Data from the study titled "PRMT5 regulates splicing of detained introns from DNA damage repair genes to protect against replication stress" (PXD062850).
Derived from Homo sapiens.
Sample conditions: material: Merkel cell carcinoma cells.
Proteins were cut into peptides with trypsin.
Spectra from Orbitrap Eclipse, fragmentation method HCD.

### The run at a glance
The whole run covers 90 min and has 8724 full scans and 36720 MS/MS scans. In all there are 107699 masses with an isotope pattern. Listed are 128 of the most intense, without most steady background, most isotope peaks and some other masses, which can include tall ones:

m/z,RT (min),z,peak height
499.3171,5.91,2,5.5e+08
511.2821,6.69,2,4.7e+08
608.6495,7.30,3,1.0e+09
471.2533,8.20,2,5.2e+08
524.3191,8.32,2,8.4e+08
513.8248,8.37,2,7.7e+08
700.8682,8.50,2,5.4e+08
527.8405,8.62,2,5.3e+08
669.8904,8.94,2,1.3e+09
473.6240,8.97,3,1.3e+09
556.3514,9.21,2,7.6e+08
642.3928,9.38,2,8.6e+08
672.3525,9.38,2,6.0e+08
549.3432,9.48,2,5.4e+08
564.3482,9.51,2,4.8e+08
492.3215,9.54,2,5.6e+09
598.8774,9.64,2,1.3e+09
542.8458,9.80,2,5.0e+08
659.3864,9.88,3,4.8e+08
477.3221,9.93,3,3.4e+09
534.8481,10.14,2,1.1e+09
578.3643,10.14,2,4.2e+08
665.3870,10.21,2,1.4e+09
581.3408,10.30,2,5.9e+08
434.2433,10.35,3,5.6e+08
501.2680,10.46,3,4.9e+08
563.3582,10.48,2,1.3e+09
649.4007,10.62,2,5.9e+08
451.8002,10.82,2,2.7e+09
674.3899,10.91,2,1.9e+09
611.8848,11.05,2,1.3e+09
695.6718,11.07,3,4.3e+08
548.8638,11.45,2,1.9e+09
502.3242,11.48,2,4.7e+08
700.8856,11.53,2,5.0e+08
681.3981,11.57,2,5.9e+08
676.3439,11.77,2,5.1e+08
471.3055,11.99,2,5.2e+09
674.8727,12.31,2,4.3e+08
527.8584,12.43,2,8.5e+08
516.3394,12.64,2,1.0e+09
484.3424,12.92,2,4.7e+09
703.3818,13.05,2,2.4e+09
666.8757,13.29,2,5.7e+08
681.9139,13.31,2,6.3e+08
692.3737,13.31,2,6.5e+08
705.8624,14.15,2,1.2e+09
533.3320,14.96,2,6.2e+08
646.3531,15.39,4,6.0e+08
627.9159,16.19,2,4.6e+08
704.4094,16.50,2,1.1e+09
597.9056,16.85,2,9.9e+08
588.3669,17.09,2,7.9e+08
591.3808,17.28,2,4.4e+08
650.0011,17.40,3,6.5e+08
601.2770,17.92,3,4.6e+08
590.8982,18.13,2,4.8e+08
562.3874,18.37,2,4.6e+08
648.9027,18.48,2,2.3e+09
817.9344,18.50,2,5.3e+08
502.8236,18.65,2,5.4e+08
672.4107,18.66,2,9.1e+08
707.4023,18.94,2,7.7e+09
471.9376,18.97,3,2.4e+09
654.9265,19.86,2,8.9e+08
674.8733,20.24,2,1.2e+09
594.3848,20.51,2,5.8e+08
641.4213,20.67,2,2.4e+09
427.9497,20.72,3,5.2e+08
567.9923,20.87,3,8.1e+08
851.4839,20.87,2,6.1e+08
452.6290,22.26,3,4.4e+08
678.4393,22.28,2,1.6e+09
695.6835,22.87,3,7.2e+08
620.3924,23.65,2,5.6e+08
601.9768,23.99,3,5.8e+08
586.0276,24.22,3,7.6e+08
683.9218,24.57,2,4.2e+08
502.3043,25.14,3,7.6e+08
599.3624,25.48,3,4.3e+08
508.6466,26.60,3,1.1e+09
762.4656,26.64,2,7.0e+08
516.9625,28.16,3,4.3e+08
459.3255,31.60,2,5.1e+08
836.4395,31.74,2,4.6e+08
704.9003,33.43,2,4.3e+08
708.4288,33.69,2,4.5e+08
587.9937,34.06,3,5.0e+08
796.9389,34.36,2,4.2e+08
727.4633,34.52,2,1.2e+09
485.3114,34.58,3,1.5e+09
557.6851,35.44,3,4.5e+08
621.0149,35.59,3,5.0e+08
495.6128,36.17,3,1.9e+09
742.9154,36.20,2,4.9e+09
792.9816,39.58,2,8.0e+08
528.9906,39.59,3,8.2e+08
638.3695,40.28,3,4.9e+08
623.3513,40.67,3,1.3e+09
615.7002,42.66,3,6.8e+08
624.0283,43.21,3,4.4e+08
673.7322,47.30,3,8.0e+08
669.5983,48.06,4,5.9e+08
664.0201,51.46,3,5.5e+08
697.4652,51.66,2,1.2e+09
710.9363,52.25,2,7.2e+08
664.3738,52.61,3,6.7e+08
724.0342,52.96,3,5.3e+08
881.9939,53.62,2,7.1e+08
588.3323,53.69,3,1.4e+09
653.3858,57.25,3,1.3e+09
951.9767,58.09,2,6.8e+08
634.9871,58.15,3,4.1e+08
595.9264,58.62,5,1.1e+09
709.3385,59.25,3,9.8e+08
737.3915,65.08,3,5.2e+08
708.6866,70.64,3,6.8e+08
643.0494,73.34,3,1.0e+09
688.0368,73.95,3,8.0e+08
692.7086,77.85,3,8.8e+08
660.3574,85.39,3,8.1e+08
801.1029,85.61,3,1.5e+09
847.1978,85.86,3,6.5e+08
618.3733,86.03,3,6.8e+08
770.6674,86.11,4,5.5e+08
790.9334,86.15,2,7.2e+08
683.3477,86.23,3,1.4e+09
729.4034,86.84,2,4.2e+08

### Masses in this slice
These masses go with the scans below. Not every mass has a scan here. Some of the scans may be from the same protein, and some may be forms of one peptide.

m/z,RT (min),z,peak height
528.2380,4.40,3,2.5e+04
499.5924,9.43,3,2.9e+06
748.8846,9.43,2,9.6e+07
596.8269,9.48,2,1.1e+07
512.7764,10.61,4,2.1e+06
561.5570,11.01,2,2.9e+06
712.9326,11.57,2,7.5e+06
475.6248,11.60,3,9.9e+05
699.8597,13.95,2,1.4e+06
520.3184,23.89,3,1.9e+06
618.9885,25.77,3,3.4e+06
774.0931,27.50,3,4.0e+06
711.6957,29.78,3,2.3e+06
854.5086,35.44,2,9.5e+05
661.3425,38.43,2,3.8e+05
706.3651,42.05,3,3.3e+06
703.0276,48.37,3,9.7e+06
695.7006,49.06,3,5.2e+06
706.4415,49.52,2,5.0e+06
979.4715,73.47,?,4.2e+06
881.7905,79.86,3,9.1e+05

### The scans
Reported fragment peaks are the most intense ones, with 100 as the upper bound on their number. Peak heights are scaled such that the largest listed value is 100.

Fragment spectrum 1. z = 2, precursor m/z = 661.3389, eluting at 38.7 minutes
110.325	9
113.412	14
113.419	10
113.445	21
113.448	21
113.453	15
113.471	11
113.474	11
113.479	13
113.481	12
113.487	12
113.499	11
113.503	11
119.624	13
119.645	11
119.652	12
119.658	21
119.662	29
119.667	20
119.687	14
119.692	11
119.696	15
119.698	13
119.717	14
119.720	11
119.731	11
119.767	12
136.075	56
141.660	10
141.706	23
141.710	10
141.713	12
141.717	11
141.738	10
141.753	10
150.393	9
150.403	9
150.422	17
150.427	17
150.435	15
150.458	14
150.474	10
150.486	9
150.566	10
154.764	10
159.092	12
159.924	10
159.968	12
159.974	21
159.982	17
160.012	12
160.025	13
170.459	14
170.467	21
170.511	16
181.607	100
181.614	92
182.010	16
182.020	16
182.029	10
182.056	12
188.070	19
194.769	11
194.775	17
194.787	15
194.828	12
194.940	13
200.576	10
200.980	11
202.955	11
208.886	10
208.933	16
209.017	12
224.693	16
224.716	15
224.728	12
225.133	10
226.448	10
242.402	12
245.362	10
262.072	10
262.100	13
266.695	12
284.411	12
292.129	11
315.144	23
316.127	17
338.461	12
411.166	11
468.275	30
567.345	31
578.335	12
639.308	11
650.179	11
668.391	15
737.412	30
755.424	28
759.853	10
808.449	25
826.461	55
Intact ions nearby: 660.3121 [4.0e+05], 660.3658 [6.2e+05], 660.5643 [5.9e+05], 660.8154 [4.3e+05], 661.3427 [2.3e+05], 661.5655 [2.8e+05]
Top hit: [TMTpro]-YVTSAYQW, high
Protein: NBAS subunit of NRZ tethering complex (NBAS, A2RRP1)
Labelled peaks:
- imm(Y), 136.075
- imm(W), 159.092
- y2-H2O, 315.144
- y2-NH3, 316.127
- b1, 468.275
- b2, 567.345
- b3, 668.391
- b4-H2O, 737.412
- b4, 755.424
- b5-H2O, 808.449
- b5, 826.461

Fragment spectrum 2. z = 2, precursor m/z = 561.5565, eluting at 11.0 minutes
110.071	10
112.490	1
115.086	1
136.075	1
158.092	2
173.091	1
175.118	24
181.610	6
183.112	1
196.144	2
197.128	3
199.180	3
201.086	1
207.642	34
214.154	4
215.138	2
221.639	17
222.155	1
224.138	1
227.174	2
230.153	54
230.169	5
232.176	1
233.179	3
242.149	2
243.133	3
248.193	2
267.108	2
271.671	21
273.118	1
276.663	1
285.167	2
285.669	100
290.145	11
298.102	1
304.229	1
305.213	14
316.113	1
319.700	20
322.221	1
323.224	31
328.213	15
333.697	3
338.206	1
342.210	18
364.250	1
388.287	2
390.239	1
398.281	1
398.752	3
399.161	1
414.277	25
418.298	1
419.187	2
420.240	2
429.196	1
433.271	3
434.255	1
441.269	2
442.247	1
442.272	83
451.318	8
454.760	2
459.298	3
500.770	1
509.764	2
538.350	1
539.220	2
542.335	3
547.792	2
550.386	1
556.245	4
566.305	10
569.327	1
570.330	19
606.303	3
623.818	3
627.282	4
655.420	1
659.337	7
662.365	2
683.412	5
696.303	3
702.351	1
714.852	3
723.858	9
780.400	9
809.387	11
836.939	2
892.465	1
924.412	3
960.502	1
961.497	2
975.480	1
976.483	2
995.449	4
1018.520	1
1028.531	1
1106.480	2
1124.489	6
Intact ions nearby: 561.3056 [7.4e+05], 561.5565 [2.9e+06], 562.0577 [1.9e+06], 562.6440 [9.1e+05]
Top hit: no peptide assigned

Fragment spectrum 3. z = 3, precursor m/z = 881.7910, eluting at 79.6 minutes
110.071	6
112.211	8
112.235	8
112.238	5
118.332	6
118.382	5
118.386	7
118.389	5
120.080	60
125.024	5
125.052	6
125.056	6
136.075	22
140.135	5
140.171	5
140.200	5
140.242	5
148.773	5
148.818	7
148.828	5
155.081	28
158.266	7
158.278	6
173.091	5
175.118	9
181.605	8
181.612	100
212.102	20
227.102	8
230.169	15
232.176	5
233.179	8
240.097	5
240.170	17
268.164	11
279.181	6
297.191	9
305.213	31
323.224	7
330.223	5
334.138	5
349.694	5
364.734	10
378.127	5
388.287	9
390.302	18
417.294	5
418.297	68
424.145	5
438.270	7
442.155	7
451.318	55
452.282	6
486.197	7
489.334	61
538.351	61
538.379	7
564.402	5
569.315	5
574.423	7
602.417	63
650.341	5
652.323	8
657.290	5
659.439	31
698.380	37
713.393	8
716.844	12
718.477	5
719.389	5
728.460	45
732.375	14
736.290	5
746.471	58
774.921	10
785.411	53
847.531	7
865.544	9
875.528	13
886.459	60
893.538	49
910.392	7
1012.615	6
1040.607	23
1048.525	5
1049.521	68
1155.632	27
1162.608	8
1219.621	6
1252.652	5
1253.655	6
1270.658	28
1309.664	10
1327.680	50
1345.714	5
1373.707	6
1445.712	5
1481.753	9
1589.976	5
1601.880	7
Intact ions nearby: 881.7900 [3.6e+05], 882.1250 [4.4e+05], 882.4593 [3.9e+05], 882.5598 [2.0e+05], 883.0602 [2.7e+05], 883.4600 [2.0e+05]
Top hit: [TMTpro]-LALGSFFDDGPGIYTSC[Carbamidomethyl]SK[TMTpro], very high
Protein: IQCJ-SCHIP1 readthrough transcript protein (IQCJ-SCHIP1, B3KU38) (or a close relative)
Labelled peaks:
- imm(F), 120.080
- imm(Y), 136.075
- int(GP), 155.081
- int(GPG), 212.102
- int(PGI), 268.164
- whole tag, 305.213
- y3++, 349.694
- int(FDD), 378.127
- a1, 390.302
- b1, 418.297
- y1, 451.318
- b2, 489.334
- y2, 538.351
- a3, 574.423
- b3, 602.417
- b4, 659.439
- y3, 698.380
- a5, 718.477
- b5-H2O, 728.460
- b5, 746.471
- y4, 785.411
- a6, 865.544
- b6-H2O, 875.528
- y5, 886.459
- b6, 893.538
- a7, 1012.615
- b7, 1040.607
- y6, 1049.521
- b8, 1155.632
- y7, 1162.608
- y8, 1219.621
- b9-H2O, 1252.652
- b9-H2O isotope, 1253.655
- b9, 1270.658
- b10-H2O, 1309.664
- b10, 1327.680
- y10, 1373.707
- b12, 1481.753

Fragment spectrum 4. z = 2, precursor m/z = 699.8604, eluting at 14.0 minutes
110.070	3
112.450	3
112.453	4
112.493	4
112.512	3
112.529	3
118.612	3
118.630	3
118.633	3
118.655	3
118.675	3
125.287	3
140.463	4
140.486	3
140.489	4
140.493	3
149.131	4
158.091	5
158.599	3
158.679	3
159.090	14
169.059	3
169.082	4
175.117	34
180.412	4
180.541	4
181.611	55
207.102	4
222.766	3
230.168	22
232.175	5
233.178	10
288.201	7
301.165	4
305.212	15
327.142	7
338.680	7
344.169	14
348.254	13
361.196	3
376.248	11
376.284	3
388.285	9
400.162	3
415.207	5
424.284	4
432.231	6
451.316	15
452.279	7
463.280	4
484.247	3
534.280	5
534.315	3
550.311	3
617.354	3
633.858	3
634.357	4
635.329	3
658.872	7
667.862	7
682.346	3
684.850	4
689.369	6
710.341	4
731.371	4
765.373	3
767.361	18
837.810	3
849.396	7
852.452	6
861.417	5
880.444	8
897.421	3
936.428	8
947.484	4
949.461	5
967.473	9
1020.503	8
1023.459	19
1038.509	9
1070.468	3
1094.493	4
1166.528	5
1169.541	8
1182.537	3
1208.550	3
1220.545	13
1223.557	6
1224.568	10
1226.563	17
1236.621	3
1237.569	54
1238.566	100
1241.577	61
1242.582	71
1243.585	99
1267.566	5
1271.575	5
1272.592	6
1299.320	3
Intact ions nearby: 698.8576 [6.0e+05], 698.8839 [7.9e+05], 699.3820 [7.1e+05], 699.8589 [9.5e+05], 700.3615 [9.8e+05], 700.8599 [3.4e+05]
Top hit: [TMTpro]-ASSC[Carbamidomethyl]GLSAWR, very high
Protein: NBAS subunit of NRZ tethering complex (NBAS, A2RRP1)
Labelled peaks:
- y1-NH3, 158.091
- imm(W), 159.090
- y1, 175.117
- whole tag, 305.212
- y2-NH3, 344.169
- a1, 348.254
- y2, 361.196
- b1, 376.248
- y3-NH3, 415.207
- y3, 432.231
- b2, 463.280
- b3, 550.311
- a4, 682.346
- y6, 689.369
- b4, 710.341
- b5, 767.361
- y7, 849.396
- a6, 852.452
- b6, 880.444
- y8, 936.428
- b7-H2O, 949.461
- b7, 967.473
- b8-H2O, 1020.503
- y9, 1023.459
- b8, 1038.509

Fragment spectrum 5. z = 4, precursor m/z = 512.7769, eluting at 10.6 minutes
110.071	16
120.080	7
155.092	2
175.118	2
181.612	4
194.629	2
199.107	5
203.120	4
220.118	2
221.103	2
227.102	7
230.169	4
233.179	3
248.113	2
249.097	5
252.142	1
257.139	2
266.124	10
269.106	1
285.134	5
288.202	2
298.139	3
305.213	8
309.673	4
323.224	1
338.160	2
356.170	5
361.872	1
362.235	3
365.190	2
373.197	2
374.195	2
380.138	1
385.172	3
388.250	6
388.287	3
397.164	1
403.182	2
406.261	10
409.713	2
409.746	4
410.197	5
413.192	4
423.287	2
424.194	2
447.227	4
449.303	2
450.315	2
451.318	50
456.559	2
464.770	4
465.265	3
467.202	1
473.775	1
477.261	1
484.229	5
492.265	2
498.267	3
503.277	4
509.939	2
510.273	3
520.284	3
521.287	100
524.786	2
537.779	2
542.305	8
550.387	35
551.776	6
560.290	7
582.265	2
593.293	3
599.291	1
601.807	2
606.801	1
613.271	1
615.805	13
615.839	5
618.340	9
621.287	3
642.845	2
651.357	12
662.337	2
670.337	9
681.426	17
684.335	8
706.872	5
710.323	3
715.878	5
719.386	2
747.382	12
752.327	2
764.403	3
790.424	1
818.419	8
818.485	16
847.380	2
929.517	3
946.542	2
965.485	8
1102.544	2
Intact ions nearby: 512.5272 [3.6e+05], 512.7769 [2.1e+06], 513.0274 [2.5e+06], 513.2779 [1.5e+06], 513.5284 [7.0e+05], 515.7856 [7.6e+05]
Top hit: [TMTpro]-TDPEAFHQHMVK[TMTpro], very high
Protein: NBAS subunit of NRZ tethering complex (NBAS, A2RRP1)
Labelled peaks:
- imm(H), 110.071
- imm(F), 120.080
- int(PE-CO), 199.107
- int(PE), 227.102
- int(FH-CO), 257.139
- int(HQ), 266.124
- int(HM), 269.106
- int(FH), 285.134
- int(PEA), 298.139
- whole tag, 305.213
- int(AFH), 356.170
- y6+++, 361.872
- int(QHM), 397.164
- int(HQH), 403.182
- b1, 406.261
- y4++, 409.746
- int(FHQ), 413.192
- y1, 451.318
- b9+++, 456.559
- y5-NH3++, 465.265
- y5++, 473.775
- int(AFHQ), 484.229
- b2-H2O, 503.277
- y10+++, 509.939
- y10+++ isotope, 510.273
- b2, 521.287
- y6++, 542.305
- y2, 550.387
- b7++, 551.776
- int(PEAFH), 582.265
- b8-H2O++, 606.801
- b8++, 615.805
- y7++, 615.839
- b3, 618.340
- y8-NH3++, 642.845
- y8++, 651.357
- y3, 681.426
- b9++, 684.335
- y9-H2O++, 706.872
- int(PEAFHQ), 710.323
- y9++, 715.878
- a4, 719.386
- b4, 747.382
- y10++, 764.403
- a5, 790.424
- b5, 818.419
- y4, 818.485
- y5-NH3, 929.517
- y5, 946.542
- b6, 965.485
- b7, 1102.544

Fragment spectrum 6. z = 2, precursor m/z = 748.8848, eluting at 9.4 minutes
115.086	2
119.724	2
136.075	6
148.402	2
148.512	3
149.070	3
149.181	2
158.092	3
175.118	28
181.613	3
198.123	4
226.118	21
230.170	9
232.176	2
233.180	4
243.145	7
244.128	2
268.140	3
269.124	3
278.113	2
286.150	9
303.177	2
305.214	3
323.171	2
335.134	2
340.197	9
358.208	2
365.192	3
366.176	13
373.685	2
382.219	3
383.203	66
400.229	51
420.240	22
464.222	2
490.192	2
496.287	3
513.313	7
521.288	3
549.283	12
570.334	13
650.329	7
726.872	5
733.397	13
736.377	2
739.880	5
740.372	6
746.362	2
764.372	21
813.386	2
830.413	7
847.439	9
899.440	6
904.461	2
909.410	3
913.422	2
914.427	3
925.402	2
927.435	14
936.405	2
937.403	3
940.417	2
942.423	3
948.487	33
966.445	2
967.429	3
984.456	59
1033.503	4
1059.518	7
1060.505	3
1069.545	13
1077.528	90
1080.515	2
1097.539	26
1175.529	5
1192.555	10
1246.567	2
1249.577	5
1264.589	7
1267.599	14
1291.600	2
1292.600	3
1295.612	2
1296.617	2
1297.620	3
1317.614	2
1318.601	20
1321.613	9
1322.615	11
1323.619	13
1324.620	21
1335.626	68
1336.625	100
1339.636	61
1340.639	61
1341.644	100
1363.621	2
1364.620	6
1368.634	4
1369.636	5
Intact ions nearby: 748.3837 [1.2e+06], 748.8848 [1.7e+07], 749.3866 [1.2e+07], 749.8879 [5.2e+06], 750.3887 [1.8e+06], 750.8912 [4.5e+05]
Top hit: [TMTpro]-DETNYGIPQR, very high
Protein: Small ribosomal subunit protein RACK1 (RACK1, P63244)
Labelled peaks:
- imm(Y), 136.075
- y1-NH3, 158.092
- y1, 175.118
- int(PQ-CO), 198.123
- int(PQ), 226.118
- int(NY), 278.113
- y2-NH3, 286.150
- y2, 303.177
- whole tag, 305.214
- int(NYG), 335.134
- y3-H2O, 382.219
- y3-NH3, 383.203
- y3, 400.229
- b1, 420.240
- y4-NH3, 496.287
- y4, 513.313
- a2, 521.288
- b2, 549.283
- y5, 570.334
- b3, 650.329
- y6, 733.397
- a4, 736.377
- prec-H2O++, 739.880
- prec-NH3++, 740.372
- b4-H2O, 746.362
- b4, 764.372
- y7-NH3, 830.413
- y7, 847.439
- a5, 899.440
- b5, 927.435
- y8, 948.487
- b6-H2O, 966.445
- b6-NH3, 967.429
- b6, 984.456
- y9-H2O, 1059.518
- y9-NH3, 1060.505
- a7, 1069.545
- y9, 1077.528
- b7-NH3, 1080.515
- b7, 1097.539

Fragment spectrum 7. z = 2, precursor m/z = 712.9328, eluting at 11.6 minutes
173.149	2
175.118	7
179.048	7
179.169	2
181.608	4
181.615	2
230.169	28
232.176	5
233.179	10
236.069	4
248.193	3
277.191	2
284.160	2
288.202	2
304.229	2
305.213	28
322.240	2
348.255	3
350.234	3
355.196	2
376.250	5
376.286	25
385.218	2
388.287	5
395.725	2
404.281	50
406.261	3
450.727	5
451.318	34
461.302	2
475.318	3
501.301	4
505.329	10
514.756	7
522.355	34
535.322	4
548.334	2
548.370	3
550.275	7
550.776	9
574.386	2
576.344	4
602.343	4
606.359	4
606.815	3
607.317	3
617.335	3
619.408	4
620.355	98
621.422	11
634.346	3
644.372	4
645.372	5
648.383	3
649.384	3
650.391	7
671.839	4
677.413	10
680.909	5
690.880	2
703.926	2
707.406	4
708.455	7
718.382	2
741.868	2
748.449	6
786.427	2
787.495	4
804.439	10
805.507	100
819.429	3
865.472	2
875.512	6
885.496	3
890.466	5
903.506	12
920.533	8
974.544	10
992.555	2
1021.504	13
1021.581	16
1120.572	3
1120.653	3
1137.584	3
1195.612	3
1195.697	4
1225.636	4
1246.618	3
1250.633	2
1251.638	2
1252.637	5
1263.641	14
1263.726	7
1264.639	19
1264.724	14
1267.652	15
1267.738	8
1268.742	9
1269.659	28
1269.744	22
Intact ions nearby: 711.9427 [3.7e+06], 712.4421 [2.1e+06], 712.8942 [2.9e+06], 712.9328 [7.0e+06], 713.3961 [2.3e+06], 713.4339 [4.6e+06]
Top hit: [TMTpro]-VTDPSVAK[TMTpro], very high
Protein: Protein O-GlcNAcase (OGA, O60502)
Labelled peaks:
- int(PSV), 284.160
- whole tag, 305.213
- int(PSVA), 355.196
- a1, 376.286
- b1, 404.281
- y1, 451.318
- b2, 505.329
- y2, 522.355
- b3-H2O, 602.343
- b3, 620.355
- y3, 621.422
- prec-H2O++, 703.926
- y4, 708.455
- b5-H2O, 786.427
- y5-H2O, 787.495
- b5, 804.439
- y5, 805.507
- a6, 875.512
- b6-H2O, 885.496
- b6, 903.506
- y6, 920.533
- b7, 974.544
- y7, 1021.581
Another precursor seems to contribute: [TMTpro]-VMATTGGTNLR, charge 2, m/z 712.89; its peaks: y1 175.118, y2 288.202, b2 535.322, b3 606.359, y6 617.335, b4 707.406, y7 718.382, y8 819.429, b6 865.472, y9 890.466, y10 1021.504, b9 1137.584

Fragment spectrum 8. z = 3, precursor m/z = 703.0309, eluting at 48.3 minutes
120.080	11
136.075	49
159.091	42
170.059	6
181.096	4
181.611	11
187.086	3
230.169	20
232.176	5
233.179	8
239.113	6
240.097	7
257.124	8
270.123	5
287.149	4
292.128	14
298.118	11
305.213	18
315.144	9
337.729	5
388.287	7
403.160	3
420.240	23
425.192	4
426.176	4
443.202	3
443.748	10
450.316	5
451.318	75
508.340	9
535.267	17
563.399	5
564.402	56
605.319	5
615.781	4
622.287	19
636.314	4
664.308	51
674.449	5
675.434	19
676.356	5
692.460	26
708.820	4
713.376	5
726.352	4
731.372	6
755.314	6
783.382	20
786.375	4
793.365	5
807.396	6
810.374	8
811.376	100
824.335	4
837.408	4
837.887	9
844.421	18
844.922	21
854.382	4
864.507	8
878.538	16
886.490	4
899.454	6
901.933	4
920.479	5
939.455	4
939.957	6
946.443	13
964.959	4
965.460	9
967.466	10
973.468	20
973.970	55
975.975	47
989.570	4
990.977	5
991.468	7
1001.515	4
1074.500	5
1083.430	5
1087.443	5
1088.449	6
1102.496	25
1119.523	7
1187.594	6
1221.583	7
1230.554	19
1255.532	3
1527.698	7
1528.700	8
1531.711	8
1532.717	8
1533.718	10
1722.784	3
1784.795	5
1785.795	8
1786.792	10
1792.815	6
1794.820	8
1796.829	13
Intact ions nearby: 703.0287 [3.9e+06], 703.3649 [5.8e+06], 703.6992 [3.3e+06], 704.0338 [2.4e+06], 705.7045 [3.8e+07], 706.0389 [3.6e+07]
Top hit: unidentified

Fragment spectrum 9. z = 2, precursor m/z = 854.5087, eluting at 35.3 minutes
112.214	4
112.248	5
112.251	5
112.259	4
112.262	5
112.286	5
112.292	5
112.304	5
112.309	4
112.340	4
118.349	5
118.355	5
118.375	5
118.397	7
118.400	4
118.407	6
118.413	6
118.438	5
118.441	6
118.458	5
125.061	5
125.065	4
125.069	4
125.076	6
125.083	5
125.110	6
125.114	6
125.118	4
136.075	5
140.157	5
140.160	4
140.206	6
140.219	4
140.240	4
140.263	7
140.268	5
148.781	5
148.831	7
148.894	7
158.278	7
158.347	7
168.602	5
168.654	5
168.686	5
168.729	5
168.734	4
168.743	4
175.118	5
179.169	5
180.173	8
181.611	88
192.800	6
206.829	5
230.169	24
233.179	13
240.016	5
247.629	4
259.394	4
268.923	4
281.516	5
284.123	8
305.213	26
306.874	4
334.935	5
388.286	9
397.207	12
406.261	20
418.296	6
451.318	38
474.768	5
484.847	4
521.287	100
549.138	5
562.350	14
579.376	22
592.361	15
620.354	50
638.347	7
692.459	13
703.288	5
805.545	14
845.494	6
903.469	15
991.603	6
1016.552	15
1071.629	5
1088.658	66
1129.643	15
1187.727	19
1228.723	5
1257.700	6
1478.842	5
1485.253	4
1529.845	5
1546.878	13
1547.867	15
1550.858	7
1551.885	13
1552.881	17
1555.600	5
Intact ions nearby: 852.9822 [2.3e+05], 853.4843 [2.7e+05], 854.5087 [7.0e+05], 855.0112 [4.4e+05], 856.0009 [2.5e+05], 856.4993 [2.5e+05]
Top hit: [TMTpro]-TDVPGELLQK[TMTpro], very high
Protein: DNA repair protein XRCC3 (XRCC3, O43542)
Labelled peaks:
- int(PGE), 284.123
- whole tag, 305.213
- int(PGEL), 397.207
- b1, 406.261
- y1, 451.318
- b2, 521.287
- y2-NH3, 562.350
- y2, 579.376
- a3, 592.361
- b3, 620.354
- int(PGELLQ), 638.347
- y3, 692.459
- y4, 805.545
- prec-H2O++, 845.494
- b6, 903.469
- y6, 991.603
- b7, 1016.552
- y7-NH3, 1071.629
- y7, 1088.658
- b8, 1129.643
- y8, 1187.727
- b9, 1257.700

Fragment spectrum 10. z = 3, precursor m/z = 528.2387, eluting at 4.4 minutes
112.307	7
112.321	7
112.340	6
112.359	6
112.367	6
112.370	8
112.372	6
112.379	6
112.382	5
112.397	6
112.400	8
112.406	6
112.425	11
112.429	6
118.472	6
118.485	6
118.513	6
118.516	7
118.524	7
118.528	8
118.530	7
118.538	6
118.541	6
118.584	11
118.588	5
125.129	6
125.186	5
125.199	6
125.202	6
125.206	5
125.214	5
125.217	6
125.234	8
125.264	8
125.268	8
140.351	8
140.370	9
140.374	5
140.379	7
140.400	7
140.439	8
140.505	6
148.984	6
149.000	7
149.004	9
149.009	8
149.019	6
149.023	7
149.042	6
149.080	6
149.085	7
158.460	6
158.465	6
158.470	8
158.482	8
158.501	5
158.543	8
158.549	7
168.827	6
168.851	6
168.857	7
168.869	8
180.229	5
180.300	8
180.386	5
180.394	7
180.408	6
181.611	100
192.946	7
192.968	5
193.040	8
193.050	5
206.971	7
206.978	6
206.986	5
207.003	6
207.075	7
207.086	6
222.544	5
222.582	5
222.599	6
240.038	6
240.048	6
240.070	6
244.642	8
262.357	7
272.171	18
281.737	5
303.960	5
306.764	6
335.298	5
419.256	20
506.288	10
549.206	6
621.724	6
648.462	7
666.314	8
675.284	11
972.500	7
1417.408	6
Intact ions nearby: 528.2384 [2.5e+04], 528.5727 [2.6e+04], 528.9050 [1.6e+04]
Top hit: unassigned

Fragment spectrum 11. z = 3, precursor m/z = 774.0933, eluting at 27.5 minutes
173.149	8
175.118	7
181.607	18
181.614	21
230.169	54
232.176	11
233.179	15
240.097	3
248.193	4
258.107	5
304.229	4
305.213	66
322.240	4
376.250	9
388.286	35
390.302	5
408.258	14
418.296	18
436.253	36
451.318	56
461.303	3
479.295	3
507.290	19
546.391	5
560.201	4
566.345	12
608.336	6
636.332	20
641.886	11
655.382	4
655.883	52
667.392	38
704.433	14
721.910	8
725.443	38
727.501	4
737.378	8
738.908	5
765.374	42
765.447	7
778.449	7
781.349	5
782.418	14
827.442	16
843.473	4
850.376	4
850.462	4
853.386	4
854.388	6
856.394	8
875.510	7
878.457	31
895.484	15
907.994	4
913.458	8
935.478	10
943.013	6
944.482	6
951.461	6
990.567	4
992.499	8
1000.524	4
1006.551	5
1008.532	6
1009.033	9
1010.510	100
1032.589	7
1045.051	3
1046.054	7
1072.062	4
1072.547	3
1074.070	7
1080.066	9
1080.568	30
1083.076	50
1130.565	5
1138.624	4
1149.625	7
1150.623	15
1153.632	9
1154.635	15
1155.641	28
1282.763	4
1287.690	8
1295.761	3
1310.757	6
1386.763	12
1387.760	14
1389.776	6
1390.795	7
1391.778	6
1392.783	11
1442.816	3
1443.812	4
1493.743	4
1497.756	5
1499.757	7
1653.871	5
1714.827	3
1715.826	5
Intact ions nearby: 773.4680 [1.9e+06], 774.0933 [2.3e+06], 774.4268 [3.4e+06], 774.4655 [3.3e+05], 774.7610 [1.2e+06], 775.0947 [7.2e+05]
Top hit: [TMTpro]-MAEELK[TMTpro]PMDTDK[TMTpro], very high
Protein: Protein O-GlcNAcase (OGA, O60502)
Labelled peaks:
- whole tag, 305.213
- a1, 408.258
- b1, 436.253
- y1, 451.318
- a2, 479.295
- b2, 507.290
- int(LK[TMTpro]), 546.391
- int(PMDTD), 560.201
- y2, 566.345
- a3, 608.336
- b3, 636.332
- b6++, 655.883
- y3, 667.392
- y7++, 721.910
- a4, 737.378
- b4, 765.374
- y8++, 778.449
- y4, 782.418
- b9++, 827.442
- a5, 850.462
- b5, 878.457
- y5, 913.458
- b11++, 935.478
- y11++, 943.013
- y6-H2O, 992.499
- y6, 1010.510
- a6, 1282.763
- b6, 1310.757
- b7-NH3, 1390.795
- y7, 1442.816
- y7 isotope, 1443.812
- b9, 1653.871

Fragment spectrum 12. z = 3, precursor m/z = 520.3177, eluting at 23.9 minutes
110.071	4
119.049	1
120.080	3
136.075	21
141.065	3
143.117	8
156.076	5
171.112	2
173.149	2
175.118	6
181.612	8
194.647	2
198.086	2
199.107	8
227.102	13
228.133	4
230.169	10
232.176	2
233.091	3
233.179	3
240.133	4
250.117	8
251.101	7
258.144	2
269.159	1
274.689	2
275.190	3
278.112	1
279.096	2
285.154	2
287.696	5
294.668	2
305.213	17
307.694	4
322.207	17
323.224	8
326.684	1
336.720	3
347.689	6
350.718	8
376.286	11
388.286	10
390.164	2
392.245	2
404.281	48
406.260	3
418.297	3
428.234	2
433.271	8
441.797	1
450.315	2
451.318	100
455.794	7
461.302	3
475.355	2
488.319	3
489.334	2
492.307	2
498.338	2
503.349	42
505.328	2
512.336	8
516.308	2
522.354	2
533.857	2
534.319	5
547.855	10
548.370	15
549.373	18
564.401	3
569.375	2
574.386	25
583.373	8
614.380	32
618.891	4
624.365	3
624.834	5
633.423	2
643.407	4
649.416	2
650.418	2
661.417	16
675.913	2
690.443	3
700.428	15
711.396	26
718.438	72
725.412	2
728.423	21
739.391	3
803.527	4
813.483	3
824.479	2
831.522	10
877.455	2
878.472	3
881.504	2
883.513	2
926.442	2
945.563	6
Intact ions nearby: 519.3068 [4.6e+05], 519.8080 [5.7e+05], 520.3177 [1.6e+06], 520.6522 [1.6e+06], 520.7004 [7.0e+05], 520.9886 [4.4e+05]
Top hit: [TMTpro]-VVASGLNYK[TMTpro], very high
Protein: NBAS subunit of NRZ tethering complex (NBAS, A2RRP1)
Labelled peaks:
- imm(Y), 136.075
- int(VA-CO), 143.117
- int(VA), 171.112
- int(LN), 228.133
- int(VAS-H2O), 240.133
- int(NY-CO), 250.117
- int(VAS), 258.144
- int(NY), 278.112
- int(GLN), 285.154
- whole tag, 305.213
- y2++, 307.694
- a1, 376.286
- b1, 404.281
- y1, 451.318
- a2, 475.355
- b2, 503.349
- b3, 574.386
- y2, 614.380
- a4, 633.423
- b4-H2O, 643.407
- b4, 661.417
- a5, 690.443
- b5-H2O, 700.428
- y3-NH3, 711.396
- b5, 718.438
- y3, 728.423
- a6, 803.527
- y4-NH3, 824.479
- b6, 831.522
- y5-NH3, 881.504
- b7, 945.563

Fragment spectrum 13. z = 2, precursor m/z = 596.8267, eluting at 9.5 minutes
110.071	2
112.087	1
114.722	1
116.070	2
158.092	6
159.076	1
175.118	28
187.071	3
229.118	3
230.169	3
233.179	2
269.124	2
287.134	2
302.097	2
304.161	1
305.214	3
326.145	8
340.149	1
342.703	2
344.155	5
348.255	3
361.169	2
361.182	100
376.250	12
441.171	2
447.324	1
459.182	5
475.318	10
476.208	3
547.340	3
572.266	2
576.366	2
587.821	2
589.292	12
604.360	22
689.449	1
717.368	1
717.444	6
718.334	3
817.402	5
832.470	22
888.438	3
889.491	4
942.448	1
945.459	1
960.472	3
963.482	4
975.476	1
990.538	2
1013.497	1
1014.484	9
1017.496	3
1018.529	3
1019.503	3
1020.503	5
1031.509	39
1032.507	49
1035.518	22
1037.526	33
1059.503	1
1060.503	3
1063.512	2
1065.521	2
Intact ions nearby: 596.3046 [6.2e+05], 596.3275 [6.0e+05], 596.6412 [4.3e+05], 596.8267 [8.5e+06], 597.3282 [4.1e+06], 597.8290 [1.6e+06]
Top hit: [TMTpro]-AVEIDGER, very high
Protein: Ras-related protein Rab-33B (RAB33B, Q9H082)
Labelled peaks:
- imm(R-NH3), 112.087
- y1-NH3, 158.092
- int(GE-CO), 159.076
- y1, 175.118
- int(GE), 187.071
- int(VE), 229.118
- y2-NH3, 287.134
- int(DGE), 302.097
- y2, 304.161
- whole tag, 305.214
- y3-NH3, 344.155
- a1, 348.255
- y3, 361.182
- b1, 376.250
- a2, 447.324
- y4-NH3, 459.182
- b2, 475.318
- y4, 476.208
- y5-NH3, 572.266
- a3, 576.366
- prec-H2O++, 587.821
- y5, 589.292
- b3, 604.360
- a4, 689.449
- b4, 717.444
- y6, 718.334
- y7, 817.402
- b5, 832.470
- b6, 889.491
- a7, 990.538
- b7, 1018.529

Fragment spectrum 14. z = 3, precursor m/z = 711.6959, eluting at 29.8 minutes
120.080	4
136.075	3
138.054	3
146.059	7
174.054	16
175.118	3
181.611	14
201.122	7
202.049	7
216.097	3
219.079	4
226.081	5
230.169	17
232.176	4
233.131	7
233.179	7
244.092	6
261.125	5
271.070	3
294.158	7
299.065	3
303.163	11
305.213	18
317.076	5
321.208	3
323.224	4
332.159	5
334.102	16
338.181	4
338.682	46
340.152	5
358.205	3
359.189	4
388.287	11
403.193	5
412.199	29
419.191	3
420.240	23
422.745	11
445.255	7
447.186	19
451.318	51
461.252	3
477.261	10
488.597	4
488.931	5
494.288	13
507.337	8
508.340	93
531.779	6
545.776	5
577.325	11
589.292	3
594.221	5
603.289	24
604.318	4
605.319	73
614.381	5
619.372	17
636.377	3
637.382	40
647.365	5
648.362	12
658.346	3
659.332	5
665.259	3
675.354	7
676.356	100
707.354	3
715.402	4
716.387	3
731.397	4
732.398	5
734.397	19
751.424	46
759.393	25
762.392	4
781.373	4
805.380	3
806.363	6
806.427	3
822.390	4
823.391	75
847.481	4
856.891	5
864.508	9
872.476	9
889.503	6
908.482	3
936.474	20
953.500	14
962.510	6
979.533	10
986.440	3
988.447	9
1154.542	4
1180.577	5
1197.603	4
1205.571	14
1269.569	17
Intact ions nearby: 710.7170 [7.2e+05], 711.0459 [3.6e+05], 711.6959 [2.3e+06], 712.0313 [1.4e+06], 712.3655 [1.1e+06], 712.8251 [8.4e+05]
Top hit: [TMTpro]-DGQAM[Oxidation]LW[Dioxidation]DLNEGK[TMTpro], high
Protein: Small ribosomal subunit protein RACK1 (RACK1, P63244)
Labelled peaks:
- int(NE-CO), 216.097
- int(AM[Oxidation]), 219.079
- int(NE-H2O), 226.081
- int(M[Oxidation]L-CO), 233.131
- int(NE), 244.092
- int(M[Oxidation]L), 261.125
- whole tag, 305.213
- int(LW[Dioxidation]), 332.159
- int(W[Dioxidation]D), 334.102
- b1, 420.240
- int(LW[Dioxidation]D), 447.186
- y1, 451.318
- b2, 477.261
- y2, 508.340
- a3, 577.325
- int(M[Oxidation]LW[Dioxidation]D), 594.221
- b3, 605.319
- y3-H2O, 619.372
- y3, 637.382
- a4, 648.362
- b4-H2O, 658.346
- b4-NH3, 659.332
- b4, 676.356
- y4-NH3, 734.397
- y4, 751.424
- b5-CH4SO, 759.393
- b5-H2O, 805.380
- b5-NH3, 806.363
- b5, 823.391
- y5-NH3, 847.481
- y5, 864.508
- b6-CH4SO, 872.476
- a6, 908.482
- b6, 936.474
- y6-NH3, 962.510
- y6, 979.533
- b7, 1154.542
- y7-NH3, 1180.577
- y7, 1197.603
- b8-CH4SO, 1205.571
- b8, 1269.569

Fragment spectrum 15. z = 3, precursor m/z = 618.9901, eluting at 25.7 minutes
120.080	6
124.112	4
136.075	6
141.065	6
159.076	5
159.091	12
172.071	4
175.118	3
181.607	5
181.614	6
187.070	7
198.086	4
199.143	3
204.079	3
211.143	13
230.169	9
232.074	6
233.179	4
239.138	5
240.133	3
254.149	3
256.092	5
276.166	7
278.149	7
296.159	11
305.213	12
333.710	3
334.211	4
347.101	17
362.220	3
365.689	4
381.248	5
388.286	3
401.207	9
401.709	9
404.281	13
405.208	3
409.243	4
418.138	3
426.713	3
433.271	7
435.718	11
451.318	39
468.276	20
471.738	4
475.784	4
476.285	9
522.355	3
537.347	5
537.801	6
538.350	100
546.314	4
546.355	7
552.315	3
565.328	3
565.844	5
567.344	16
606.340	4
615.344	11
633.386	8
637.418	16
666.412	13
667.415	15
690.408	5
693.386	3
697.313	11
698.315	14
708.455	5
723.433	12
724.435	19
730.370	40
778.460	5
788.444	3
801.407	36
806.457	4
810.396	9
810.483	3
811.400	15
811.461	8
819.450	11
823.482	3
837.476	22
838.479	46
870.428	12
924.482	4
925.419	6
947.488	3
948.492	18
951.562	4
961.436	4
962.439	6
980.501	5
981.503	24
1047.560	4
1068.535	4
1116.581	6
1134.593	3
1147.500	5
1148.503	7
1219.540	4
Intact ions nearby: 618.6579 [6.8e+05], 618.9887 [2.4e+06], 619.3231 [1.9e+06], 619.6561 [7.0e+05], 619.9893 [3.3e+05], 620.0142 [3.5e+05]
Top hit: [TMTpro]-YFDAC[Carbamidomethyl]ADAVSK[TMTpro], very high
Protein: Ceramide transfer protein (CERT1, Q9Y5P4)
Labelled peaks:
- imm(F), 120.080
- imm(Y), 136.075
- whole tag, 305.213
- int(DAC[Carbamidomethyl]), 347.101
- int(DAC[Carbamidomethyl]A), 418.138
- y1, 451.318
- b1, 468.276
- y2, 538.350
- b2, 615.344
- y3, 637.418
- y4, 708.455
- b3, 730.370
- b4, 801.407
- y5-NH3, 806.457
- y5, 823.482
- b5, 961.436
- b7, 1147.500

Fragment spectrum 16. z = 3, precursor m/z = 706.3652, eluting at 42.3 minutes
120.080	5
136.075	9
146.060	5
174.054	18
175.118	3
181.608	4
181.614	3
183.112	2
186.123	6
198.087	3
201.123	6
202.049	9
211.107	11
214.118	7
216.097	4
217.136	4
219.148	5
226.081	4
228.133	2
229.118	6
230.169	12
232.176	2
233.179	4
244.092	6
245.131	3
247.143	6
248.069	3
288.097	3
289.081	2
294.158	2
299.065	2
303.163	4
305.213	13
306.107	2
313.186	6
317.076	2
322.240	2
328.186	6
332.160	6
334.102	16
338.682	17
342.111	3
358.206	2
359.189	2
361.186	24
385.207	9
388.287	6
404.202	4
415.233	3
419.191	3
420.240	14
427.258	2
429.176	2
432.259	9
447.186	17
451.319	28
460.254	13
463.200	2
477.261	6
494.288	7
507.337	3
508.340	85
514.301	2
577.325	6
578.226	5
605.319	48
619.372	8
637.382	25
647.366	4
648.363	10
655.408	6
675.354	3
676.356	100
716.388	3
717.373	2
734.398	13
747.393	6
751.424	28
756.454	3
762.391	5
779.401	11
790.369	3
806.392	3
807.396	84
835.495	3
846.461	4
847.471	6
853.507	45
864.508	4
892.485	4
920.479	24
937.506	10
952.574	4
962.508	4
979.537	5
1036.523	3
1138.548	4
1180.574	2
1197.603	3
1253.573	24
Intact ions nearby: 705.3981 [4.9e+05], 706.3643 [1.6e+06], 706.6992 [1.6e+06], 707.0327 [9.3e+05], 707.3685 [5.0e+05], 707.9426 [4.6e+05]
Relative to scan 14, this peptide measures about 15.99 Da lighter. The peaks in common include that scan's b4, y1, y2, y3, y4, y5, y6 and y7. Moved by the same mass: scan 14's b5 to 807.396, b6 to 920.479, b7 to 1138.548, b8 to 1253.573.
Top hit: [TMTpro]-DGQAMLW[Dioxidation]DLNEGK[TMTpro], high
Protein: Small ribosomal subunit protein RACK1 (RACK1, P63244)
Labelled peaks:
- int(DL-CO), 201.123
- int(NE-CO), 216.097
- int(ML-CO), 217.136
- int(NE-H2O), 226.081
- int(LN), 228.133
- int(DL), 229.118
- int(NE), 244.092
- int(ML), 245.131
- whole tag, 305.213
- int(W[Dioxidation]D-CO), 306.107
- int(LW[Dioxidation]), 332.160
- int(W[Dioxidation]D), 334.102
- b1, 420.240
- int(LW[Dioxidation]D), 447.186
- y1, 451.319
- int(MLW[Dioxidation]), 463.200
- b2, 477.261
- y2, 508.340
- a3, 577.325
- int(MLW[Dioxidation]D), 578.226
- b3, 605.319
- y3-H2O, 619.372
- y3, 637.382
- a4, 648.363
- b4, 676.356
- y4-NH3, 734.398
- y4, 751.424
- a5, 779.401
- b5-NH3, 790.369
- b5, 807.396
- y5, 864.508
- a6, 892.485
- b6, 920.479
- y6-NH3, 962.508
- y6, 979.537
- b7, 1138.548
- y7-NH3, 1180.574
- y7, 1197.603
- b8, 1253.573

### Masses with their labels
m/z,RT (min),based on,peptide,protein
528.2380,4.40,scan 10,no label,-
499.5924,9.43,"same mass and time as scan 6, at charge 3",[TMTpro]-DETNYGIPQR,RACK1
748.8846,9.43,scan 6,[TMTpro]-DETNYGIPQR,RACK1
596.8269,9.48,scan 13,[TMTpro]-AVEIDGER,RAB33B
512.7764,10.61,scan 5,[TMTpro]-TDPEAFHQHMVK[TMTpro],NBAS
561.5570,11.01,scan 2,no label,-
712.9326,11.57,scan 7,[TMTpro]-VTDPSVAK[TMTpro],OGA
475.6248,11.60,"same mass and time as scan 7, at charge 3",[TMTpro]-VTDPSVAK[TMTpro],OGA
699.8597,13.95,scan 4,[TMTpro]-ASSC[Carbamidomethyl]GLSAWR,NBAS
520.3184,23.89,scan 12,[TMTpro]-VVASGLNYK[TMTpro],NBAS
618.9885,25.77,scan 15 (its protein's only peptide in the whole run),[TMTpro]-YFDAC[Carbamidomethyl]ADAVSK[TMTpro],CERT1 (rests on one peptide)
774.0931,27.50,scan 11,[TMTpro]-MAEELK[TMTpro]PMDTDK[TMTpro],OGA
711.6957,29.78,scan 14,[TMTpro]-DGQAM[Oxidation]LW[Dioxidation]DLNEGK[TMTpro],RACK1
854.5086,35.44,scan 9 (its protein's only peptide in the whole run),[TMTpro]-TDVPGELLQK[TMTpro],XRCC3 (rests on one peptide)
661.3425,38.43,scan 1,[TMTpro]-YVTSAYQW,NBAS
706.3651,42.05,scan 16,[TMTpro]-DGQAMLW[Dioxidation]DLNEGK[TMTpro],RACK1
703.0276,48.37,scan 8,no label,-
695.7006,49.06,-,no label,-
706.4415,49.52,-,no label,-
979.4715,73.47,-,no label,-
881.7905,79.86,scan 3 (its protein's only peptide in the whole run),[TMTpro]-LALGSFFDDGPGIYTSC[Carbamidomethyl]SK[TMTpro],IQCJ-SCHIP1 (or a close relative) (rests on one peptide)

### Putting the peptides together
- Scans 1, 4, 5 and 12: 4 peptides of NBAS subunit of NRZ tethering complex (NBAS, A2RRP1). These scans cover residues 266-275, 927-934, 1734-1745 and 1793-1801 of its 2371 residues.
- Scans 6, 14 and 16: 2 peptides of Small ribosomal subunit protein RACK1 (RACK1, P63244). These scans cover residues 48-57 and 213-225 of its 317 residues.
- Scans 7 and 11: 2 peptides of Protein O-GlcNAcase (OGA, O60502). These scans cover residues 492-503 and 851-858 of its 916 residues.